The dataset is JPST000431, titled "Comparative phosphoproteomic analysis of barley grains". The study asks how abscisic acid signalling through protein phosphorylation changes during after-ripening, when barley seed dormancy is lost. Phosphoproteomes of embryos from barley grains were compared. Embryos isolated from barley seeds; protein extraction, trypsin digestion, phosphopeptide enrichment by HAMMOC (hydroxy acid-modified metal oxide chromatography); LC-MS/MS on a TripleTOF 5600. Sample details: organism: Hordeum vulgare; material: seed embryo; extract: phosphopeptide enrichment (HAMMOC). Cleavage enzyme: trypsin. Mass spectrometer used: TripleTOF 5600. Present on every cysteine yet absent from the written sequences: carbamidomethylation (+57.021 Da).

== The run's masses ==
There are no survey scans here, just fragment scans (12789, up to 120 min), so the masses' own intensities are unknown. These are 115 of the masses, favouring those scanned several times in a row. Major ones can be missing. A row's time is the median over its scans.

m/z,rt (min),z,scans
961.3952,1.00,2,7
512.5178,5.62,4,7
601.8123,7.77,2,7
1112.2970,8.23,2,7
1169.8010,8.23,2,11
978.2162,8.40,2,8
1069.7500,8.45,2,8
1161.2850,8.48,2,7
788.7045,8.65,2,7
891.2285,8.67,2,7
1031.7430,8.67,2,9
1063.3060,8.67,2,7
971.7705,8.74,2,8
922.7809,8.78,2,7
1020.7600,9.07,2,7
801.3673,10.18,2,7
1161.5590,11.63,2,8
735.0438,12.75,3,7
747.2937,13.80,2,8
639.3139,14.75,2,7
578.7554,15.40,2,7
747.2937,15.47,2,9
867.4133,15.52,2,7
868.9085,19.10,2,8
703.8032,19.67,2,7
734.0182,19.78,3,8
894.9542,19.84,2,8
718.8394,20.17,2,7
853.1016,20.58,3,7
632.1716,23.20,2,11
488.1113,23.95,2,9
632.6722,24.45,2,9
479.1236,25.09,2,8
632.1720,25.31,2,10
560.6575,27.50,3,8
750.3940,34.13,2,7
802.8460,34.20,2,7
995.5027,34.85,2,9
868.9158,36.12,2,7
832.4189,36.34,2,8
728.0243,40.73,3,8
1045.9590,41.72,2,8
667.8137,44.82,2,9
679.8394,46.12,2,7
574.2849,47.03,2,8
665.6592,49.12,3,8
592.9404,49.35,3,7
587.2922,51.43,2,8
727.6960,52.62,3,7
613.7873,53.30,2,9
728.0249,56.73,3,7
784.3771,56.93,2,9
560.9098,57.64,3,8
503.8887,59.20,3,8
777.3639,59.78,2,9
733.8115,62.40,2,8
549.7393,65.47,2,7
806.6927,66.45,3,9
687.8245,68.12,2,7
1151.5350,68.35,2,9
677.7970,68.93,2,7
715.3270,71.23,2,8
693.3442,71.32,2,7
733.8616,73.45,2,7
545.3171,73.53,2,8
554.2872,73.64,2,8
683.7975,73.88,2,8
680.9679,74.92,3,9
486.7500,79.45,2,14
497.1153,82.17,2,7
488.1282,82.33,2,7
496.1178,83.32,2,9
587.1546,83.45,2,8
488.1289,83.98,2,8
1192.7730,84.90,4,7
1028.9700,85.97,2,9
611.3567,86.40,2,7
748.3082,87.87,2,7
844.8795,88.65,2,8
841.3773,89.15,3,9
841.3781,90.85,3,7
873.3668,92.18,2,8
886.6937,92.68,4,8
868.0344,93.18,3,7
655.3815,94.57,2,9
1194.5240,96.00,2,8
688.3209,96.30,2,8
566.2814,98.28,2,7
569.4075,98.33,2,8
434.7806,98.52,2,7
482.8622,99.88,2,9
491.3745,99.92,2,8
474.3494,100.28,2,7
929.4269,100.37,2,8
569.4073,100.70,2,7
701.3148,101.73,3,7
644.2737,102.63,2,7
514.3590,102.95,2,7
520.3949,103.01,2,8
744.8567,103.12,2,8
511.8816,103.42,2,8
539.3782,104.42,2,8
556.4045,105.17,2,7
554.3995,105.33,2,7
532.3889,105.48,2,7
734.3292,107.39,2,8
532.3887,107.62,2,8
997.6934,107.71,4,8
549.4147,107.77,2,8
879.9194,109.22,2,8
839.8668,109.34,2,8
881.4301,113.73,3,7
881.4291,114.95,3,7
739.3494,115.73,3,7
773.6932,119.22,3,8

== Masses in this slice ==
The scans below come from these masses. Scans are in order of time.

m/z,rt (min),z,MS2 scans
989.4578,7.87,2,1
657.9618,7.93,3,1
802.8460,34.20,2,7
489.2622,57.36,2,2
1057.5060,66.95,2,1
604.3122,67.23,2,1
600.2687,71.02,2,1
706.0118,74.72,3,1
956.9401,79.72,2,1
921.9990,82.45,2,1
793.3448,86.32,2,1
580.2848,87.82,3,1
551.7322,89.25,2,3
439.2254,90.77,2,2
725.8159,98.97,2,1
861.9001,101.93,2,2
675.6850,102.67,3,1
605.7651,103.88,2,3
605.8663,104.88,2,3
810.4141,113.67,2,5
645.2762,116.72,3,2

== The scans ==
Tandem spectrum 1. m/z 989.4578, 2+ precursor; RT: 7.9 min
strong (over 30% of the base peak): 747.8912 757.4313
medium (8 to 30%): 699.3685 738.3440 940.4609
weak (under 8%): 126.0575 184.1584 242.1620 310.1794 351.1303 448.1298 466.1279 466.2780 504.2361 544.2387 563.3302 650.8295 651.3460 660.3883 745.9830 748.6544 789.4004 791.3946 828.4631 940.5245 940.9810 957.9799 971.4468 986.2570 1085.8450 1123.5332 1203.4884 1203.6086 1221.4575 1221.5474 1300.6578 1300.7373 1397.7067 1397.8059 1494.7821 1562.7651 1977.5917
Annotation:
466.2780 y4+
563.3302 y5+ +P
660.3883 y6+ +P
757.4313 y7+ +P
828.4631 y8+ +A
1203.6086 y11+ +PDY
1300.6578 y12+ +P
650.8295 y12++
1397.7067 y13+ +P
699.3685 y13++
1494.7821 y14+ +P
747.8912 y14++
791.3946 y15++ +S
1221.4575 b11+
466.1279 b4-H2O+
1203.4884 b11-H2O+
940.4609 prec-H3PO4++
544.2387 internal PPDYA
Suggested sequence: S(ph)QTSPPPPDYAPPPPPPR [moderate]; or SQTS(ph)PPPPDYAPPPPPPR [very weak]; or SQT(ph)SPPPPDYAPPPPPPR [very weak]

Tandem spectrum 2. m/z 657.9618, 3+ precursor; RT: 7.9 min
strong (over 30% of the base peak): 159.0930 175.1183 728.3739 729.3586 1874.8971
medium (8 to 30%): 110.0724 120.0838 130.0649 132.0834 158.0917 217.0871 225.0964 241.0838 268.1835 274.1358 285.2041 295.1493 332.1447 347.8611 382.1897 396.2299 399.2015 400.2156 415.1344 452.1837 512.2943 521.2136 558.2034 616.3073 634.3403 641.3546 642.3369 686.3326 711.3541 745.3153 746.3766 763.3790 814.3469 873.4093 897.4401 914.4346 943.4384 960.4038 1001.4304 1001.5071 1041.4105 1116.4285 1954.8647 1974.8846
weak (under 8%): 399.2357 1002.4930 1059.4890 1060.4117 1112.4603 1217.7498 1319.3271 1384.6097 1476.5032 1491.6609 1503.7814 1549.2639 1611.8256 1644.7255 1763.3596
Annotation:
175.1183 y1+ +R
512.2943 y4+ +LSH
728.3739 y6+ +SE
914.4346 y7+ +W
285.2041 b2+ +KR
634.3403 b5+ +SFD
763.3790 b6+ +E
382.1897 b6++
158.0917 y1-NH3+
295.1493 y2-NH3+
711.3541 y6-NH3+
873.4093 b7-H2O+
1041.4105 b8-NH3+
521.2136 b8-NH3++
110.0724 immonium H
159.0930 immonium W
Suggested sequence: KRSFDEQS(ph)WSELSHR [very strong]

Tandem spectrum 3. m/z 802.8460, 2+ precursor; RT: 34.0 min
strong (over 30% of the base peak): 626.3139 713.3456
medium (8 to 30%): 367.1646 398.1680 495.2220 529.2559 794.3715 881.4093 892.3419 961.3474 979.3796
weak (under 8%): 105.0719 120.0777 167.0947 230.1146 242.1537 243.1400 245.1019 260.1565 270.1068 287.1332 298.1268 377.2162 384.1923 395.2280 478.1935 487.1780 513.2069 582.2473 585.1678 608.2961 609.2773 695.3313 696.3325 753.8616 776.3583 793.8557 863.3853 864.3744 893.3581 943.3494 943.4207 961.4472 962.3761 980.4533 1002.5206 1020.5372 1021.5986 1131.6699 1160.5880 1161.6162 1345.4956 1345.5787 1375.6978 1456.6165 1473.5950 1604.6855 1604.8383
Annotation:
260.1565 y2+ +QI
529.2559 y5+ +PGD
626.3139 y6+ +P
713.3456 y7+ +S
1020.5372 y10+ +PPI
892.3419 b9+
979.3796 b10+ +S
1473.5950 b15+
608.2961 y6-H2O+
609.2773 y6-NH3+
695.3313 y7-H2O+
696.3325 y7-NH3+
1002.5206 y10-H2O+
487.1780 b6-H3PO4+
794.3715 b9-H3PO4+
881.4093 b10-H3PO4+
961.3474 b10-H2O+
753.8616 prec-H3PO4++
1604.6855 prec+
270.1068 internal PGD
395.2280 internal PPIS
398.1680 internal PGDQ
495.2220 internal PPGDQ
Suggested sequence: TGSGDS(ph)PPISPPGDQI [moderate]; or TGS(ph)GDSPPISPPGDQI [very weak]

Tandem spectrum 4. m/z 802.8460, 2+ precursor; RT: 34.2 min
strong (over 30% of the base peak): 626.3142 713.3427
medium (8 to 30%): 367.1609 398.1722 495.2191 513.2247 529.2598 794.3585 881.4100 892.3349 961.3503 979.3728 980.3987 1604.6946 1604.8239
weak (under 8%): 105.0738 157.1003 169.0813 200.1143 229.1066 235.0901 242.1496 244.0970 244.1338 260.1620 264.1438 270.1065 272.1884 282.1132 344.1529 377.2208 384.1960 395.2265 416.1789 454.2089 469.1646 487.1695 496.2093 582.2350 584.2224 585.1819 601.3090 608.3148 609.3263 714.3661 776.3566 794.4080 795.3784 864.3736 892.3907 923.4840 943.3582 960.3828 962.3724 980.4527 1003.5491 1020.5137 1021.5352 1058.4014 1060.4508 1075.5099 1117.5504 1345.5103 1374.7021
Annotation:
260.1620 y2+ +QI
529.2598 y5+ +PGD
626.3142 y6+ +P
713.3427 y7+ +S
923.4840 y9+ +PI
892.3349 b9+
979.3728 b10+ +S
1345.5103 b14+
242.1496 y2-H2O+
608.3148 y6-H2O+
487.1695 b6-H3PO4+
584.2224 b7-H3PO4+
794.3585 b9-H3PO4+
881.4100 b10-H3PO4+
961.3503 b10-H2O+
1058.4014 b11-H2O+
1075.5099 b12-H3PO4+
270.1065 internal PGD
367.1609 internal PPGD
395.2265 internal PPIS
495.2191 internal PPGDQ
Suggested sequence: TGSGDS(ph)PPISPPGDQI [strong]

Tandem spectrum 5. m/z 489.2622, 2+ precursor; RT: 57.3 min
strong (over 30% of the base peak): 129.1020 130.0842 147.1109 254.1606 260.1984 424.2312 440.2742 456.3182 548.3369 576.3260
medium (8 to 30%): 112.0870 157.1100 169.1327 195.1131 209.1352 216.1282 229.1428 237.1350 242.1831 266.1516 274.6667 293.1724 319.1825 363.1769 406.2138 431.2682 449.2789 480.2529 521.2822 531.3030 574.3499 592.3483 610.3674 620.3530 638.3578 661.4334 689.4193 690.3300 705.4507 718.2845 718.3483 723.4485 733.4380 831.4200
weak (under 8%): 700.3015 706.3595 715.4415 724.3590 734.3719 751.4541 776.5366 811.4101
Annotation:
147.1109 y1+ +K
260.1984 y2+ +L
456.3182 y4+ +PV
724.3590 y6+ +TS(ph)
254.1606 b2+ +RP
831.4200 b7+
129.1020 y1-H2O+
130.0842 y1-NH3+
706.3595 y6-H2O+
723.4485 y7-H3PO4+
237.1350 b2-NH3+
424.2312 b4-H3PO4+
521.2822 b5-H3PO4+
620.3530 b6-H3PO4+
733.4380 b7-H3PO4+
440.2742 prec-H3PO4++
480.2529 prec-H2O++
112.0870 immonium R-NH3
Suggested sequence: RPTS(ph)PVLK [strong]; or RPT(ph)SPVLK [very weak]

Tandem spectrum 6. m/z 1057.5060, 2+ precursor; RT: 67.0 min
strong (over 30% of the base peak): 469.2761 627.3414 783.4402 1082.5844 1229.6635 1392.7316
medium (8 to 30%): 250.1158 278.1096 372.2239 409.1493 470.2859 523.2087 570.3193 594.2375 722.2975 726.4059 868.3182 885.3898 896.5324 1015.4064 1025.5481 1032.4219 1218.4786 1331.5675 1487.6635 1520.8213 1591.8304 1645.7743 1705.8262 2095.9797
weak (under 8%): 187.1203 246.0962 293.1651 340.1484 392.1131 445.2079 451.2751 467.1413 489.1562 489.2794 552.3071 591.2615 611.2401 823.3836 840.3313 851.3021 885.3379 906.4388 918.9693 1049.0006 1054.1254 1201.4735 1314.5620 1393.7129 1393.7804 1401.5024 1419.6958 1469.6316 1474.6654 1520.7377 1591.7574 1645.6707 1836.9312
Annotation:
372.2239 y3+ +PQK
469.2761 y4+ +P
570.3193 y5+ +T
627.3414 y6+ +G
726.4059 y7+ +V
783.4402 y8+ +G
896.5324 y9+ +I
1025.5481 y10+ +E
1082.5844 y11+ +G
1229.6635 y12+ +F
1392.7316 y13+ +Y
1591.8304 y15+ +AQ
1705.8262 y16+ +N
1836.9312 y17+ +M
918.9693 y17++
278.1096 b2+ +NY
409.1493 b3+ +M
594.2375 b5+ +NA
722.2975 b6+ +Q
1032.4219 b8+ +YF
1218.4786 b10+ +GE
1331.5675 b11+ +I
1487.6635 b13+ +GV
552.3071 y5-H2O+
868.3182 b7-NH3+
1015.4064 b8-NH3+
1201.4735 b10-NH3+
1314.5620 b11-NH3+
1469.6316 b13-H2O+
250.1158 a2+
1049.0006 prec-NH3++
Suggested sequence: NYMNAQYFGEIGVGTPPQK [very strong]

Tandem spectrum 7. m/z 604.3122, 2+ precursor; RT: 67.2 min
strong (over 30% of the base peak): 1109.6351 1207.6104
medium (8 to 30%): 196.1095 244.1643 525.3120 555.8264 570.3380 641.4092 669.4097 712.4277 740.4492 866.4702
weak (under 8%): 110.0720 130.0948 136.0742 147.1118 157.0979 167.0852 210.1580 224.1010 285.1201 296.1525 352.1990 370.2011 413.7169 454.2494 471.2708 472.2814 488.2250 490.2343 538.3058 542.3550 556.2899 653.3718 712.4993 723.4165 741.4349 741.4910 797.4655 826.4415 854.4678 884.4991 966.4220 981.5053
Annotation:
147.1118 y1+ +K
244.1643 y2+ +P
471.2708 b4+
570.3380 b5+ +V
669.4097 b6+ +V
740.4492 b7+ +A
797.4655 b8+ +G
370.2011 y4-H3PO4+
454.2494 b4-NH3+
723.4165 b7-NH3+
866.4702 b9-H3PO4+
641.4092 a6+
Suggested sequence: RLNSVVAGS(ph)PK [very strong]

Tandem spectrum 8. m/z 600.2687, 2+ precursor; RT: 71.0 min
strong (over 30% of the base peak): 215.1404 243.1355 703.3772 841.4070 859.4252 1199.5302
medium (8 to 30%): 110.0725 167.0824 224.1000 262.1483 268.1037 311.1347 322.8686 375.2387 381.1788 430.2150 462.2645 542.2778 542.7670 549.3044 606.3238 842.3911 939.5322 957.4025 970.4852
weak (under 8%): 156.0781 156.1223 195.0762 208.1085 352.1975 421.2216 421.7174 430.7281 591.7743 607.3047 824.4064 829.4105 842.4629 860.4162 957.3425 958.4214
Annotation:
262.1483 y2+ +SR
375.2387 y3+ +I
462.2645 y4+ +S
549.3044 y5+ +S
606.3238 y6+ +G
703.3772 y7+ +P
352.1975 y7++
957.4025 y9+ +SS(ph)
243.1355 b2+ +IE
859.4252 y9-H3PO4+
430.2150 y9-H3PO4++
215.1404 a2+
1199.5302 prec+
Suggested sequence: IESS(ph)PGSSISR [strong]; or IES(ph)SPGSSISR [very weak]

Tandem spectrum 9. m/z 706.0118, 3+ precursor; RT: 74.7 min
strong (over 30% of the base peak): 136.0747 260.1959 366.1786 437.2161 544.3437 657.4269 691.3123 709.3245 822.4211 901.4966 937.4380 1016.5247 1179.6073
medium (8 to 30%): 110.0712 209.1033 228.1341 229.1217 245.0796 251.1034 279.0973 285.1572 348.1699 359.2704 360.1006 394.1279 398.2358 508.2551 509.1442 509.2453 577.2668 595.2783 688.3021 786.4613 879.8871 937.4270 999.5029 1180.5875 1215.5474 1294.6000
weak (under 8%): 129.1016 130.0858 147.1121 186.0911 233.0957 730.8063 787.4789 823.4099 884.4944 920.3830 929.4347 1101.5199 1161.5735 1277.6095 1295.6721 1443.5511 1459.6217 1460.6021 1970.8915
Annotation:
147.1121 y1+ +K
260.1959 y2+ +L
359.2704 y3+ +V
544.3437 y5+ +NA
657.4269 y6+ +I
786.4613 y7+ +E
901.4966 y8+ +D
1016.5247 y9+ +D
1179.6073 y10+ +Y
1294.6000 y11+ +D
229.1217 b2+ +DL
366.1786 b3+ +H
437.2161 b4+ +A
508.2551 b5+ +A
595.2783 b6+ +S
709.3245 b7+ +N
822.4211 b8+ +I
937.4380 b9+ +D
1215.5474 b11+ +YD
1459.6217 b13+ +DE
129.1016 y1-H2O+
130.0858 y1-NH3+
999.5029 y9-NH3+
1161.5735 y10-H2O+
1277.6095 y11-NH3+
348.1699 b3-H2O+
577.2668 b6-H2O+
691.3123 b7-H2O+
209.1033 internal HA
228.1341 internal NI
251.1034 internal DY-CO
279.0973 internal DY
285.1572 internal NAV
360.1006 internal DDE
110.0712 immonium H
136.0747 immonium Y
Suggested sequence: DLHAASNIDYDDEINAVLK [very strong]

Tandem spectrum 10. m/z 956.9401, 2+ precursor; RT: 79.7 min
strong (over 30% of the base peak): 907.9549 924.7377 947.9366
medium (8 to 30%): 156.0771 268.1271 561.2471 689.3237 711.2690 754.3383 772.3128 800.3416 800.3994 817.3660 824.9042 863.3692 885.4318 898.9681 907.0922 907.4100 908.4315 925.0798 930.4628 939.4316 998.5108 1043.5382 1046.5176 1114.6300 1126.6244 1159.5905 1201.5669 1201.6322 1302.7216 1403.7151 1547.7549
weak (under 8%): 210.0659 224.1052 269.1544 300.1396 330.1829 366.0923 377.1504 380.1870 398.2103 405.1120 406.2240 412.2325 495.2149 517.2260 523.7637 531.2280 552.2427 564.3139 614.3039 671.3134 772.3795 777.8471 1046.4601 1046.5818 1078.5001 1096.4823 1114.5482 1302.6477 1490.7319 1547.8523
Annotation:
156.0771 y1+ +H
269.1544 y2+ +L
398.2103 y3+ +E
689.3237 y5+ +QY
817.3660 y6+ +Q
930.4628 y7+ +L
1043.5382 y8+ +L
1201.6322 y10+ +SA
1302.6477 y11+ +T
1403.7151 y12+ +T
1490.7319 y13+ +S
1547.7549 y14+ +G
824.9042 y15++ +T
1096.4823 b11+
380.1870 y3-H2O+
671.3134 y5-H2O+
800.3416 y6-NH3+
268.1271 b3-H3PO4+
405.1120 b4-H2O+
885.4318 b10-H3PO4+
998.5108 b11-H3PO4+
1078.5001 b11-H2O+
907.9549 prec-H3PO4++
947.9366 prec-H2O++
Suggested sequence: S(ph)PTGSTTSALLQQYELH [very strong]

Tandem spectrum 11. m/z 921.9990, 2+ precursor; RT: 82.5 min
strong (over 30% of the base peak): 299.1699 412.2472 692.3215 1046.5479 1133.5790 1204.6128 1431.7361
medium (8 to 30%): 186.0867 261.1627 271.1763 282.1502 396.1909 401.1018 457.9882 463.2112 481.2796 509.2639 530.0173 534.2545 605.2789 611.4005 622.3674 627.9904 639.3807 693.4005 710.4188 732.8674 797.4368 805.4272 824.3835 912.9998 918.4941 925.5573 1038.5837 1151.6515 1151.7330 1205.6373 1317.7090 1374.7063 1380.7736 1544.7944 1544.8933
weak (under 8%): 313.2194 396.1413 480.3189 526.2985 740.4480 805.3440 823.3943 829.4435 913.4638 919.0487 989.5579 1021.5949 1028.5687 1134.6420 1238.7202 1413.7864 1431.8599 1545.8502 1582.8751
Annotation:
463.2112 y4+
534.2545 y5+ +A
605.2789 y6+ +A
692.3215 y7+ +S
918.4941 y9+ +LI
1046.5479 y11+ +GA
1133.5790 y12+ +S
1204.6128 y13+ +A
1317.7090 y14+ +I
1374.7063 y15+ +G
1431.7361 y16+ +G
829.4435 y18++ +LI
186.0867 b2+ +NA
299.1699 b3+ +L
526.2985 b6+ +IGG
639.3807 b7+ +I
710.4188 b8+ +A
797.4368 b9+ +S
1038.5837 b12+ +GAL
1238.7202 b14+ +IS
1380.7736 b16+ +AA
1582.8751 b18+ +SD
282.1502 b3-NH3+
509.2639 b6-NH3+
622.3674 b7-NH3+
693.4005 b8-NH3+
1134.6420 b13-NH3+
271.1763 a3+
912.9998 prec-H2O++
Suggested sequence: NALIGGIASGALISAASDNK [very strong]

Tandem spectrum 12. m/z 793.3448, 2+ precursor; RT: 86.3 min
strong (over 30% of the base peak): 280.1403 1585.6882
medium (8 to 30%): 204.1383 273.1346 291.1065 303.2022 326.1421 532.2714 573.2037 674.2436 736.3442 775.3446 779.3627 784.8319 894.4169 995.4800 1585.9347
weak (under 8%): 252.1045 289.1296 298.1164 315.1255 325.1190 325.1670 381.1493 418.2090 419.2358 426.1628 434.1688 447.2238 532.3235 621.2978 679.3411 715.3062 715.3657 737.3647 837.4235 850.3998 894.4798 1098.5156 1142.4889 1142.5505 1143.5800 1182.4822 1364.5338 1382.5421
Annotation:
204.1383 y2+ +GK
303.2022 y3+ +V
532.2714 y5+ +ND
679.3411 y6+ +F
837.4235 y8+ +TG
894.4169 y9+ +G
995.4800 y10+ +T
1382.5421 b13+
426.1628 b4-H2O+
573.2037 b5-H2O+
674.2436 b6-H2O+
1364.5338 b13-H2O+
784.8319 prec-NH3++
1585.6882 prec+
434.1688 internal QM(ox)TG
Suggested sequence: EADQM(ox)TGTGFNDVGK [very strong]

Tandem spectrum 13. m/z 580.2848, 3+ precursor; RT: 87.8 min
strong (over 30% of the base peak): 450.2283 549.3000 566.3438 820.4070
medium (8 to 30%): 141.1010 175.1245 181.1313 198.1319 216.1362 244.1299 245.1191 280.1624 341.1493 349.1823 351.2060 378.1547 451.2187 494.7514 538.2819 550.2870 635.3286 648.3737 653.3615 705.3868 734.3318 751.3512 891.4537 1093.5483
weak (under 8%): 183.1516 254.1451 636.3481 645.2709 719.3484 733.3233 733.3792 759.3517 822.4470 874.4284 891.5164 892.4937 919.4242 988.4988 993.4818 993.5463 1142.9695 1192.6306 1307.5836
Annotation:
349.1823 y3+ +SSR
450.2283 y4+ +T
549.3000 y5+ +V
648.3737 y6+ +V
705.3868 y7+ +G
820.4070 y8+ +N(deam)
891.4537 y9+ +A
988.4988 y10+ +P
494.7514 y10++
538.2819 y11++ +S
216.1362 b2+ +SK
751.3512 b7+
919.4242 b9+ +PA
874.4284 y9-NH3+
653.3615 b7-H3PO4+
733.3233 b7-H2O+
451.2187 b9-H2O++
993.4818 b11-H3PO4+
Suggested sequence: SKS(ph)PIASPAN(deam)GVVTSSR [strong]

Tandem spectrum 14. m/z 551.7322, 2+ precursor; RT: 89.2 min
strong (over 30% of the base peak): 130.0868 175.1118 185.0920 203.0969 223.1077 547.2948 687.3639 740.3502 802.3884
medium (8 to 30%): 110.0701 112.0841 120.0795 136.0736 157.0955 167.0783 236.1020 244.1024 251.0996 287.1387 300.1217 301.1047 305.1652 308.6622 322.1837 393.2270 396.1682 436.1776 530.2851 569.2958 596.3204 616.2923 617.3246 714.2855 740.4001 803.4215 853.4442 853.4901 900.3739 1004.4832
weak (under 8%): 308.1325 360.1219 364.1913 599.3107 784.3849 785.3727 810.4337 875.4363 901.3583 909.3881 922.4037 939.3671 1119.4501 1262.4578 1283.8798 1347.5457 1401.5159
Annotation:
322.1837 y2+ +FR
393.2270 y3+ +A
547.2948 y5+ +PG
714.2855 y6+ +S(ph)
900.3739 y8+ +DA
305.1652 y2-NH3+
308.6622 y6-H3PO4++
687.3639 y7-H3PO4+
802.3884 y8-H3PO4+
185.0920 b2-H2O+
300.1217 b3-H2O+
120.0795 immonium F
Suggested sequence: TTDAS(ph)PGAFR [very strong]

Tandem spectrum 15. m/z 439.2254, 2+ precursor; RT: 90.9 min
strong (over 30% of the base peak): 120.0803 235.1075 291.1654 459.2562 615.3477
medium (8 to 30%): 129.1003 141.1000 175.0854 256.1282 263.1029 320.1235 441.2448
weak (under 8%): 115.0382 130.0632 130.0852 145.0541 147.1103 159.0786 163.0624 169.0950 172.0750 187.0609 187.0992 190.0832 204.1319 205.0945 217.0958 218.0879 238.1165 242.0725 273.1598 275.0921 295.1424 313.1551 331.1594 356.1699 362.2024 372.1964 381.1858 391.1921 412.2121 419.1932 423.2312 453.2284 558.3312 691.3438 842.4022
Annotation:
147.1103 y1+ +K
204.1319 y2+ +G
291.1654 y3+ +S
362.2024 y4+ +A
459.2562 y5+ +P
558.3312 y6+ +V
615.3477 y7+ +G
263.1029 b2+ +DF
320.1235 b3+ +G
419.1932 b4+ +V
130.0852 y1-NH3+
273.1598 y3-H2O+
441.2448 y5-H2O+
235.1075 a2+
169.0950 internal PA
238.1165 internal PAS-H2O
256.1282 internal PAS
120.0803 immonium F
Suggested sequence: DFGVPASGK [very strong]

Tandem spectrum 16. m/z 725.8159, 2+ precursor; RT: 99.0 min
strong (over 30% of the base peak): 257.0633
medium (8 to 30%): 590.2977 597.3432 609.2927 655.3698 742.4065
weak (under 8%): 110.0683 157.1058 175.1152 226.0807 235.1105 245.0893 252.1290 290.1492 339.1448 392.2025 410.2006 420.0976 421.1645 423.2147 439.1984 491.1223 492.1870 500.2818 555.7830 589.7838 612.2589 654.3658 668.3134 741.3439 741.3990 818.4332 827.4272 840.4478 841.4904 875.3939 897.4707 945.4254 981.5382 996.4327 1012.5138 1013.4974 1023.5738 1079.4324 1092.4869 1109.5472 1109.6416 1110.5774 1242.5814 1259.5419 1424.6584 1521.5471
Annotation:
290.1492 y2+ +DR
500.2818 y4+ +PL
597.3432 y5+ +P
654.3658 y6+ +G
741.3990 y7+ +S
840.4478 y8+ +V
897.4707 y9+ +G
1012.5138 y10+ +N(deam)
1109.5472 y11+ +P
589.7838 y12-H2O++
590.2977 y12-NH3++
612.2589 b7-H3PO4+
Suggested sequence: S(ph)SSPN(deam)GVSGPPLDR [moderate]

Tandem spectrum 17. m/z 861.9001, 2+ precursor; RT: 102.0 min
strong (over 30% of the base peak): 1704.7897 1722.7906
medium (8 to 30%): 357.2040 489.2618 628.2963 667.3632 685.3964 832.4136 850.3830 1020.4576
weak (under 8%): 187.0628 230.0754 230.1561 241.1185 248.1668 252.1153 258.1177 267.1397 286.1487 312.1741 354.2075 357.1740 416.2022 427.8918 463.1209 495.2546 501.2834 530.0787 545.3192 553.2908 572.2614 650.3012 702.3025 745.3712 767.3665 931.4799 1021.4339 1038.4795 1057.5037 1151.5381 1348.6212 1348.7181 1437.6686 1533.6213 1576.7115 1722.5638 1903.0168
Annotation: -
Suggested sequence: no peptide assigned

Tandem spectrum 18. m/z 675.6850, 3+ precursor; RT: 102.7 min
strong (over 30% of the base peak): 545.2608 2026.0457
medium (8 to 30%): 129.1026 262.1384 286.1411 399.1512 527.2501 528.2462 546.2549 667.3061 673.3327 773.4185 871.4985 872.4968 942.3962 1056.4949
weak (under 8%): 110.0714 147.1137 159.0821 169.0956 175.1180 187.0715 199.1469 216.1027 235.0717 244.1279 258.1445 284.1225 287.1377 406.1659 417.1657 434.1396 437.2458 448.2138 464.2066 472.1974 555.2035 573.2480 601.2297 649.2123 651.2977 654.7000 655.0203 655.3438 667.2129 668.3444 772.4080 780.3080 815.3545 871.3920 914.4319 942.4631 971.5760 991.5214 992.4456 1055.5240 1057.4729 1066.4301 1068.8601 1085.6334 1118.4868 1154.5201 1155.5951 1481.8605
Annotation:
147.1137 y1+ +K
262.1384 y2+ +D
545.2608 y5+ +PGE
673.3327 y6+ +K
772.4080 y7+ +V
871.4985 y8+ +V
235.0717 b2+ +SM(ox)
601.2297 b5+ +TQH
942.3962 b9+
528.2462 b10++ +L
129.1026 y1-H2O+
244.1279 y2-H2O+
527.2501 y5-H2O+
655.3438 y6-H2O+
668.3444 b13-NH3++
284.1225 internal PGE
110.0714 immonium H
Suggested sequence: SM(ox)TQHNVGALVVVKPGEDK [very strong]

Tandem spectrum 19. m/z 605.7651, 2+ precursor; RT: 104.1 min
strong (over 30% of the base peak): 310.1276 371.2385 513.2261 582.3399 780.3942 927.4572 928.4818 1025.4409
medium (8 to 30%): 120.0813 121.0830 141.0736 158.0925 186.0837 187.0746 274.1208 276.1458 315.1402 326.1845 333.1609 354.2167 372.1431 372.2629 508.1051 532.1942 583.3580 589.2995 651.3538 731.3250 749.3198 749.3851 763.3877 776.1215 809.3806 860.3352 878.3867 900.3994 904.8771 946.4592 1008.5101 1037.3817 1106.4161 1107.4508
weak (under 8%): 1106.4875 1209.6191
Annotation:
371.2385 y3+ +PVR
582.3399 y5+ +PN
749.3198 y6+ +S(ph)
878.3867 y7+ +E
1025.4409 y8+ +F
513.2261 y8++
186.0837 b2+ +NA
333.1609 b3+ +F
354.2167 y3-NH3+
651.3538 y6-H3PO4+
731.3250 y6-H2O+
326.1845 y6-H3PO4++
780.3942 y7-H3PO4+
927.4572 y8-H3PO4+
315.1402 b3-H2O+
158.0925 a2+
120.0813 immonium F
Suggested sequence: NAFES(ph)PNPVR [very strong]

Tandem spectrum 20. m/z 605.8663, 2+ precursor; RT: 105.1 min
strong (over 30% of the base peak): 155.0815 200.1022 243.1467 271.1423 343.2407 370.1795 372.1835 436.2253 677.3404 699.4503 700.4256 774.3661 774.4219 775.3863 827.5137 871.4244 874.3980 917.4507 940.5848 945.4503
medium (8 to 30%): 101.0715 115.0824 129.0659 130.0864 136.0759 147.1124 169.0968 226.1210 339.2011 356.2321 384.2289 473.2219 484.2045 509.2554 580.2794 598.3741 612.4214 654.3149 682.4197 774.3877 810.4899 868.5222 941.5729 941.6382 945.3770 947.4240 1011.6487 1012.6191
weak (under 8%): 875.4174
Annotation:
147.1124 y1+ +K
343.2407 y3+ +PV
612.4214 y5+ +LR
699.4503 y6+ +S
827.5137 y7+ +Q
940.5848 y8+ +L
1011.6487 y9+ +A
129.0659 b2+ +GA
200.1022 b3+ +A
271.1423 b4+ +A
384.2289 b5+ +L
130.0864 y1-NH3+
682.4197 y6-NH3+
810.4899 y7-NH3+
101.0715 a2+
243.1467 a4+
356.2321 a5+
Suggested sequence: GAAALQSLRPVK [very strong]

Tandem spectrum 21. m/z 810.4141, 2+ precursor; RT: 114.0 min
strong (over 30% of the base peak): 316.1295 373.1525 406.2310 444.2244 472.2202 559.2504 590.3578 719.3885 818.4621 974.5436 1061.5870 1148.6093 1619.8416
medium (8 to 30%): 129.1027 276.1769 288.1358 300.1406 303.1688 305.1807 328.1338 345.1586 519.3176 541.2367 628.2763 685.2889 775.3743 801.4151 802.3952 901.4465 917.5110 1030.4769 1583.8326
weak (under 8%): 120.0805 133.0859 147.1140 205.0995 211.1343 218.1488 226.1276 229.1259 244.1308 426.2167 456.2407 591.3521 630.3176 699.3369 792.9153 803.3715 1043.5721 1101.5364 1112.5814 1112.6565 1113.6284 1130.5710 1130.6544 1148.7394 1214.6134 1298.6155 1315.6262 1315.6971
Annotation:
147.1140 y1+ +K
218.1488 y2+ +A
305.1807 y3+ +S
406.2310 y4+ +T
519.3176 y5+ +I
590.3578 y6+ +A
719.3885 y7+ +E
818.4621 y8+ +V
974.5436 y10+ +GV
1061.5870 y11+ +S
1148.6093 y12+ +S
316.1295 b3+ +(pyro)-QGF
373.1525 b4+ +G
472.2202 b5+ +V
559.2504 b6+ +S
901.4465 b10+
1030.4769 b11+ +E
1101.5364 b12+ +A
1214.6134 b13+ +I
129.1027 y1-H2O+
1043.5721 y11-H2O+
541.2367 b6-H2O+
628.2763 b7-H2O+
685.2889 b8-H2O+
1298.6155 b14-NH3+
288.1358 a3+
345.1586 a4+
444.2244 a5+
801.4151 prec-H2O++
1619.8416 prec+
205.0995 internal GF
244.1308 internal GVS
120.0805 immonium F
Suggested sequence: (pyro)-QGFGVSSGVVEAITSAK [very strong]

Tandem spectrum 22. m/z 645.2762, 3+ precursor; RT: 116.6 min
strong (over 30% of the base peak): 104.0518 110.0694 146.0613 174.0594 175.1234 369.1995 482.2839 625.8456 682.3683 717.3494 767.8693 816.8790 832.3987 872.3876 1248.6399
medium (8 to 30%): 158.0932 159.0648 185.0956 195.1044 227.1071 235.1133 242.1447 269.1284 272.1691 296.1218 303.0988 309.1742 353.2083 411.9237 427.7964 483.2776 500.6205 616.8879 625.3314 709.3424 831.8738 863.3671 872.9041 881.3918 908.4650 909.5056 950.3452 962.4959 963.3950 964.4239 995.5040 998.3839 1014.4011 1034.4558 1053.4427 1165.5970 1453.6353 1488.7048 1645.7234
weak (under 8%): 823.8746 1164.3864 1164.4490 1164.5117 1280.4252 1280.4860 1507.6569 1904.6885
Annotation:
369.1995 y3+ +GHR
482.2839 y4+ +I
682.3683 y6+ +AE
908.4650 y8+ +PE
995.5040 y9+ +S
1248.6399 y11+ +PR
174.0594 b1+ +(ac)-M
303.0988 b2+ +E
158.0932 y1-NH3+
872.3876 y15-NH3++
146.0613 a1+
104.0518 immonium M
110.0694 immonium H
Suggested sequence: (ac)-METDS(ph)PRSPEAEIGHR [moderate]; or (ac)-MET(ph)DSPRSPEAEIGHR [very weak]

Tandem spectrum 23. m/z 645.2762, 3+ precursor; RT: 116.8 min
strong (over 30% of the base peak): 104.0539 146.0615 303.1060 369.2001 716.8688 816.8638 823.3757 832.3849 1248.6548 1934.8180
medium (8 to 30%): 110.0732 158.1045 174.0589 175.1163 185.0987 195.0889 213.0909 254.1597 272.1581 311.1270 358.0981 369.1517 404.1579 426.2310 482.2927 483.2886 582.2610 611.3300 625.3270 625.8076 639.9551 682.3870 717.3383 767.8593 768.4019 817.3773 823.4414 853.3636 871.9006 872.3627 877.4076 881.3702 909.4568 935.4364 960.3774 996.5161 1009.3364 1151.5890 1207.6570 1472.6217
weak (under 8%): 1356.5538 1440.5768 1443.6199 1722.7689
Annotation:
175.1163 y1+ +R
369.2001 y3+ +GH
482.2927 y4+ +I
611.3300 y5+ +E
1151.5890 y10+
1248.6548 y11+ +P
174.0589 b1+ +(ac)-M
303.1060 b2+ +E
872.3627 y15-NH3++
1009.3364 b8-NH3+
146.0615 a1+
104.0539 immonium M
110.0732 immonium H
Suggested sequence: (ac)-METDS(ph)PRSPEAEIGHR [moderate]; or (ac)-MET(ph)DSPRSPEAEIGHR [very weak]; or (ac)-METDSPRS(ph)PEAEIGHR [very weak]

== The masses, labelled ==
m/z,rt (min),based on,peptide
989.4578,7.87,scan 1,S(ph)QTSPPPPDYAPPPPPPR (site uncertain)
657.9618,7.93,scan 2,KRSFDEQS(ph)WSELSHR
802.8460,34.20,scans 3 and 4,TGSGDS(ph)PPISPPGDQI
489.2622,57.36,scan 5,RPTS(ph)PVLK (site uncertain)
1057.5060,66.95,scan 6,NYMNAQYFGEIGVGTPPQK
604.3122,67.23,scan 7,RLNSVVAGS(ph)PK
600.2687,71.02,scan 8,IESS(ph)PGSSISR (site uncertain)
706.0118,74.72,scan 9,DLHAASNIDYDDEINAVLK
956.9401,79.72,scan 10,S(ph)PTGSTTSALLQQYELH
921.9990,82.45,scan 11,NALIGGIASGALISAASDNK
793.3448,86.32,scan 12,EADQM(ox)TGTGFNDVGK
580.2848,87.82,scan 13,SKS(ph)PIASPAN(deam)GVVTSSR
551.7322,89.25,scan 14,TTDAS(ph)PGAFR
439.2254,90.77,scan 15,DFGVPASGK
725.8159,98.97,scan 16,S(ph)SSPN(deam)GVSGPPLDR (uncertain)
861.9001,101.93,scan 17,unknown
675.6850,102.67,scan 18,SM(ox)TQHNVGALVVVKPGEDK
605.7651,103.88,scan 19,NAFES(ph)PNPVR
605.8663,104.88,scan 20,GAAALQSLRPVK
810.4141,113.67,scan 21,(pyro)-QGFGVSSGVVEAITSAK
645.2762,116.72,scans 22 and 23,(ac)-METDS(ph)PRSPEAEIGHR (site uncertain)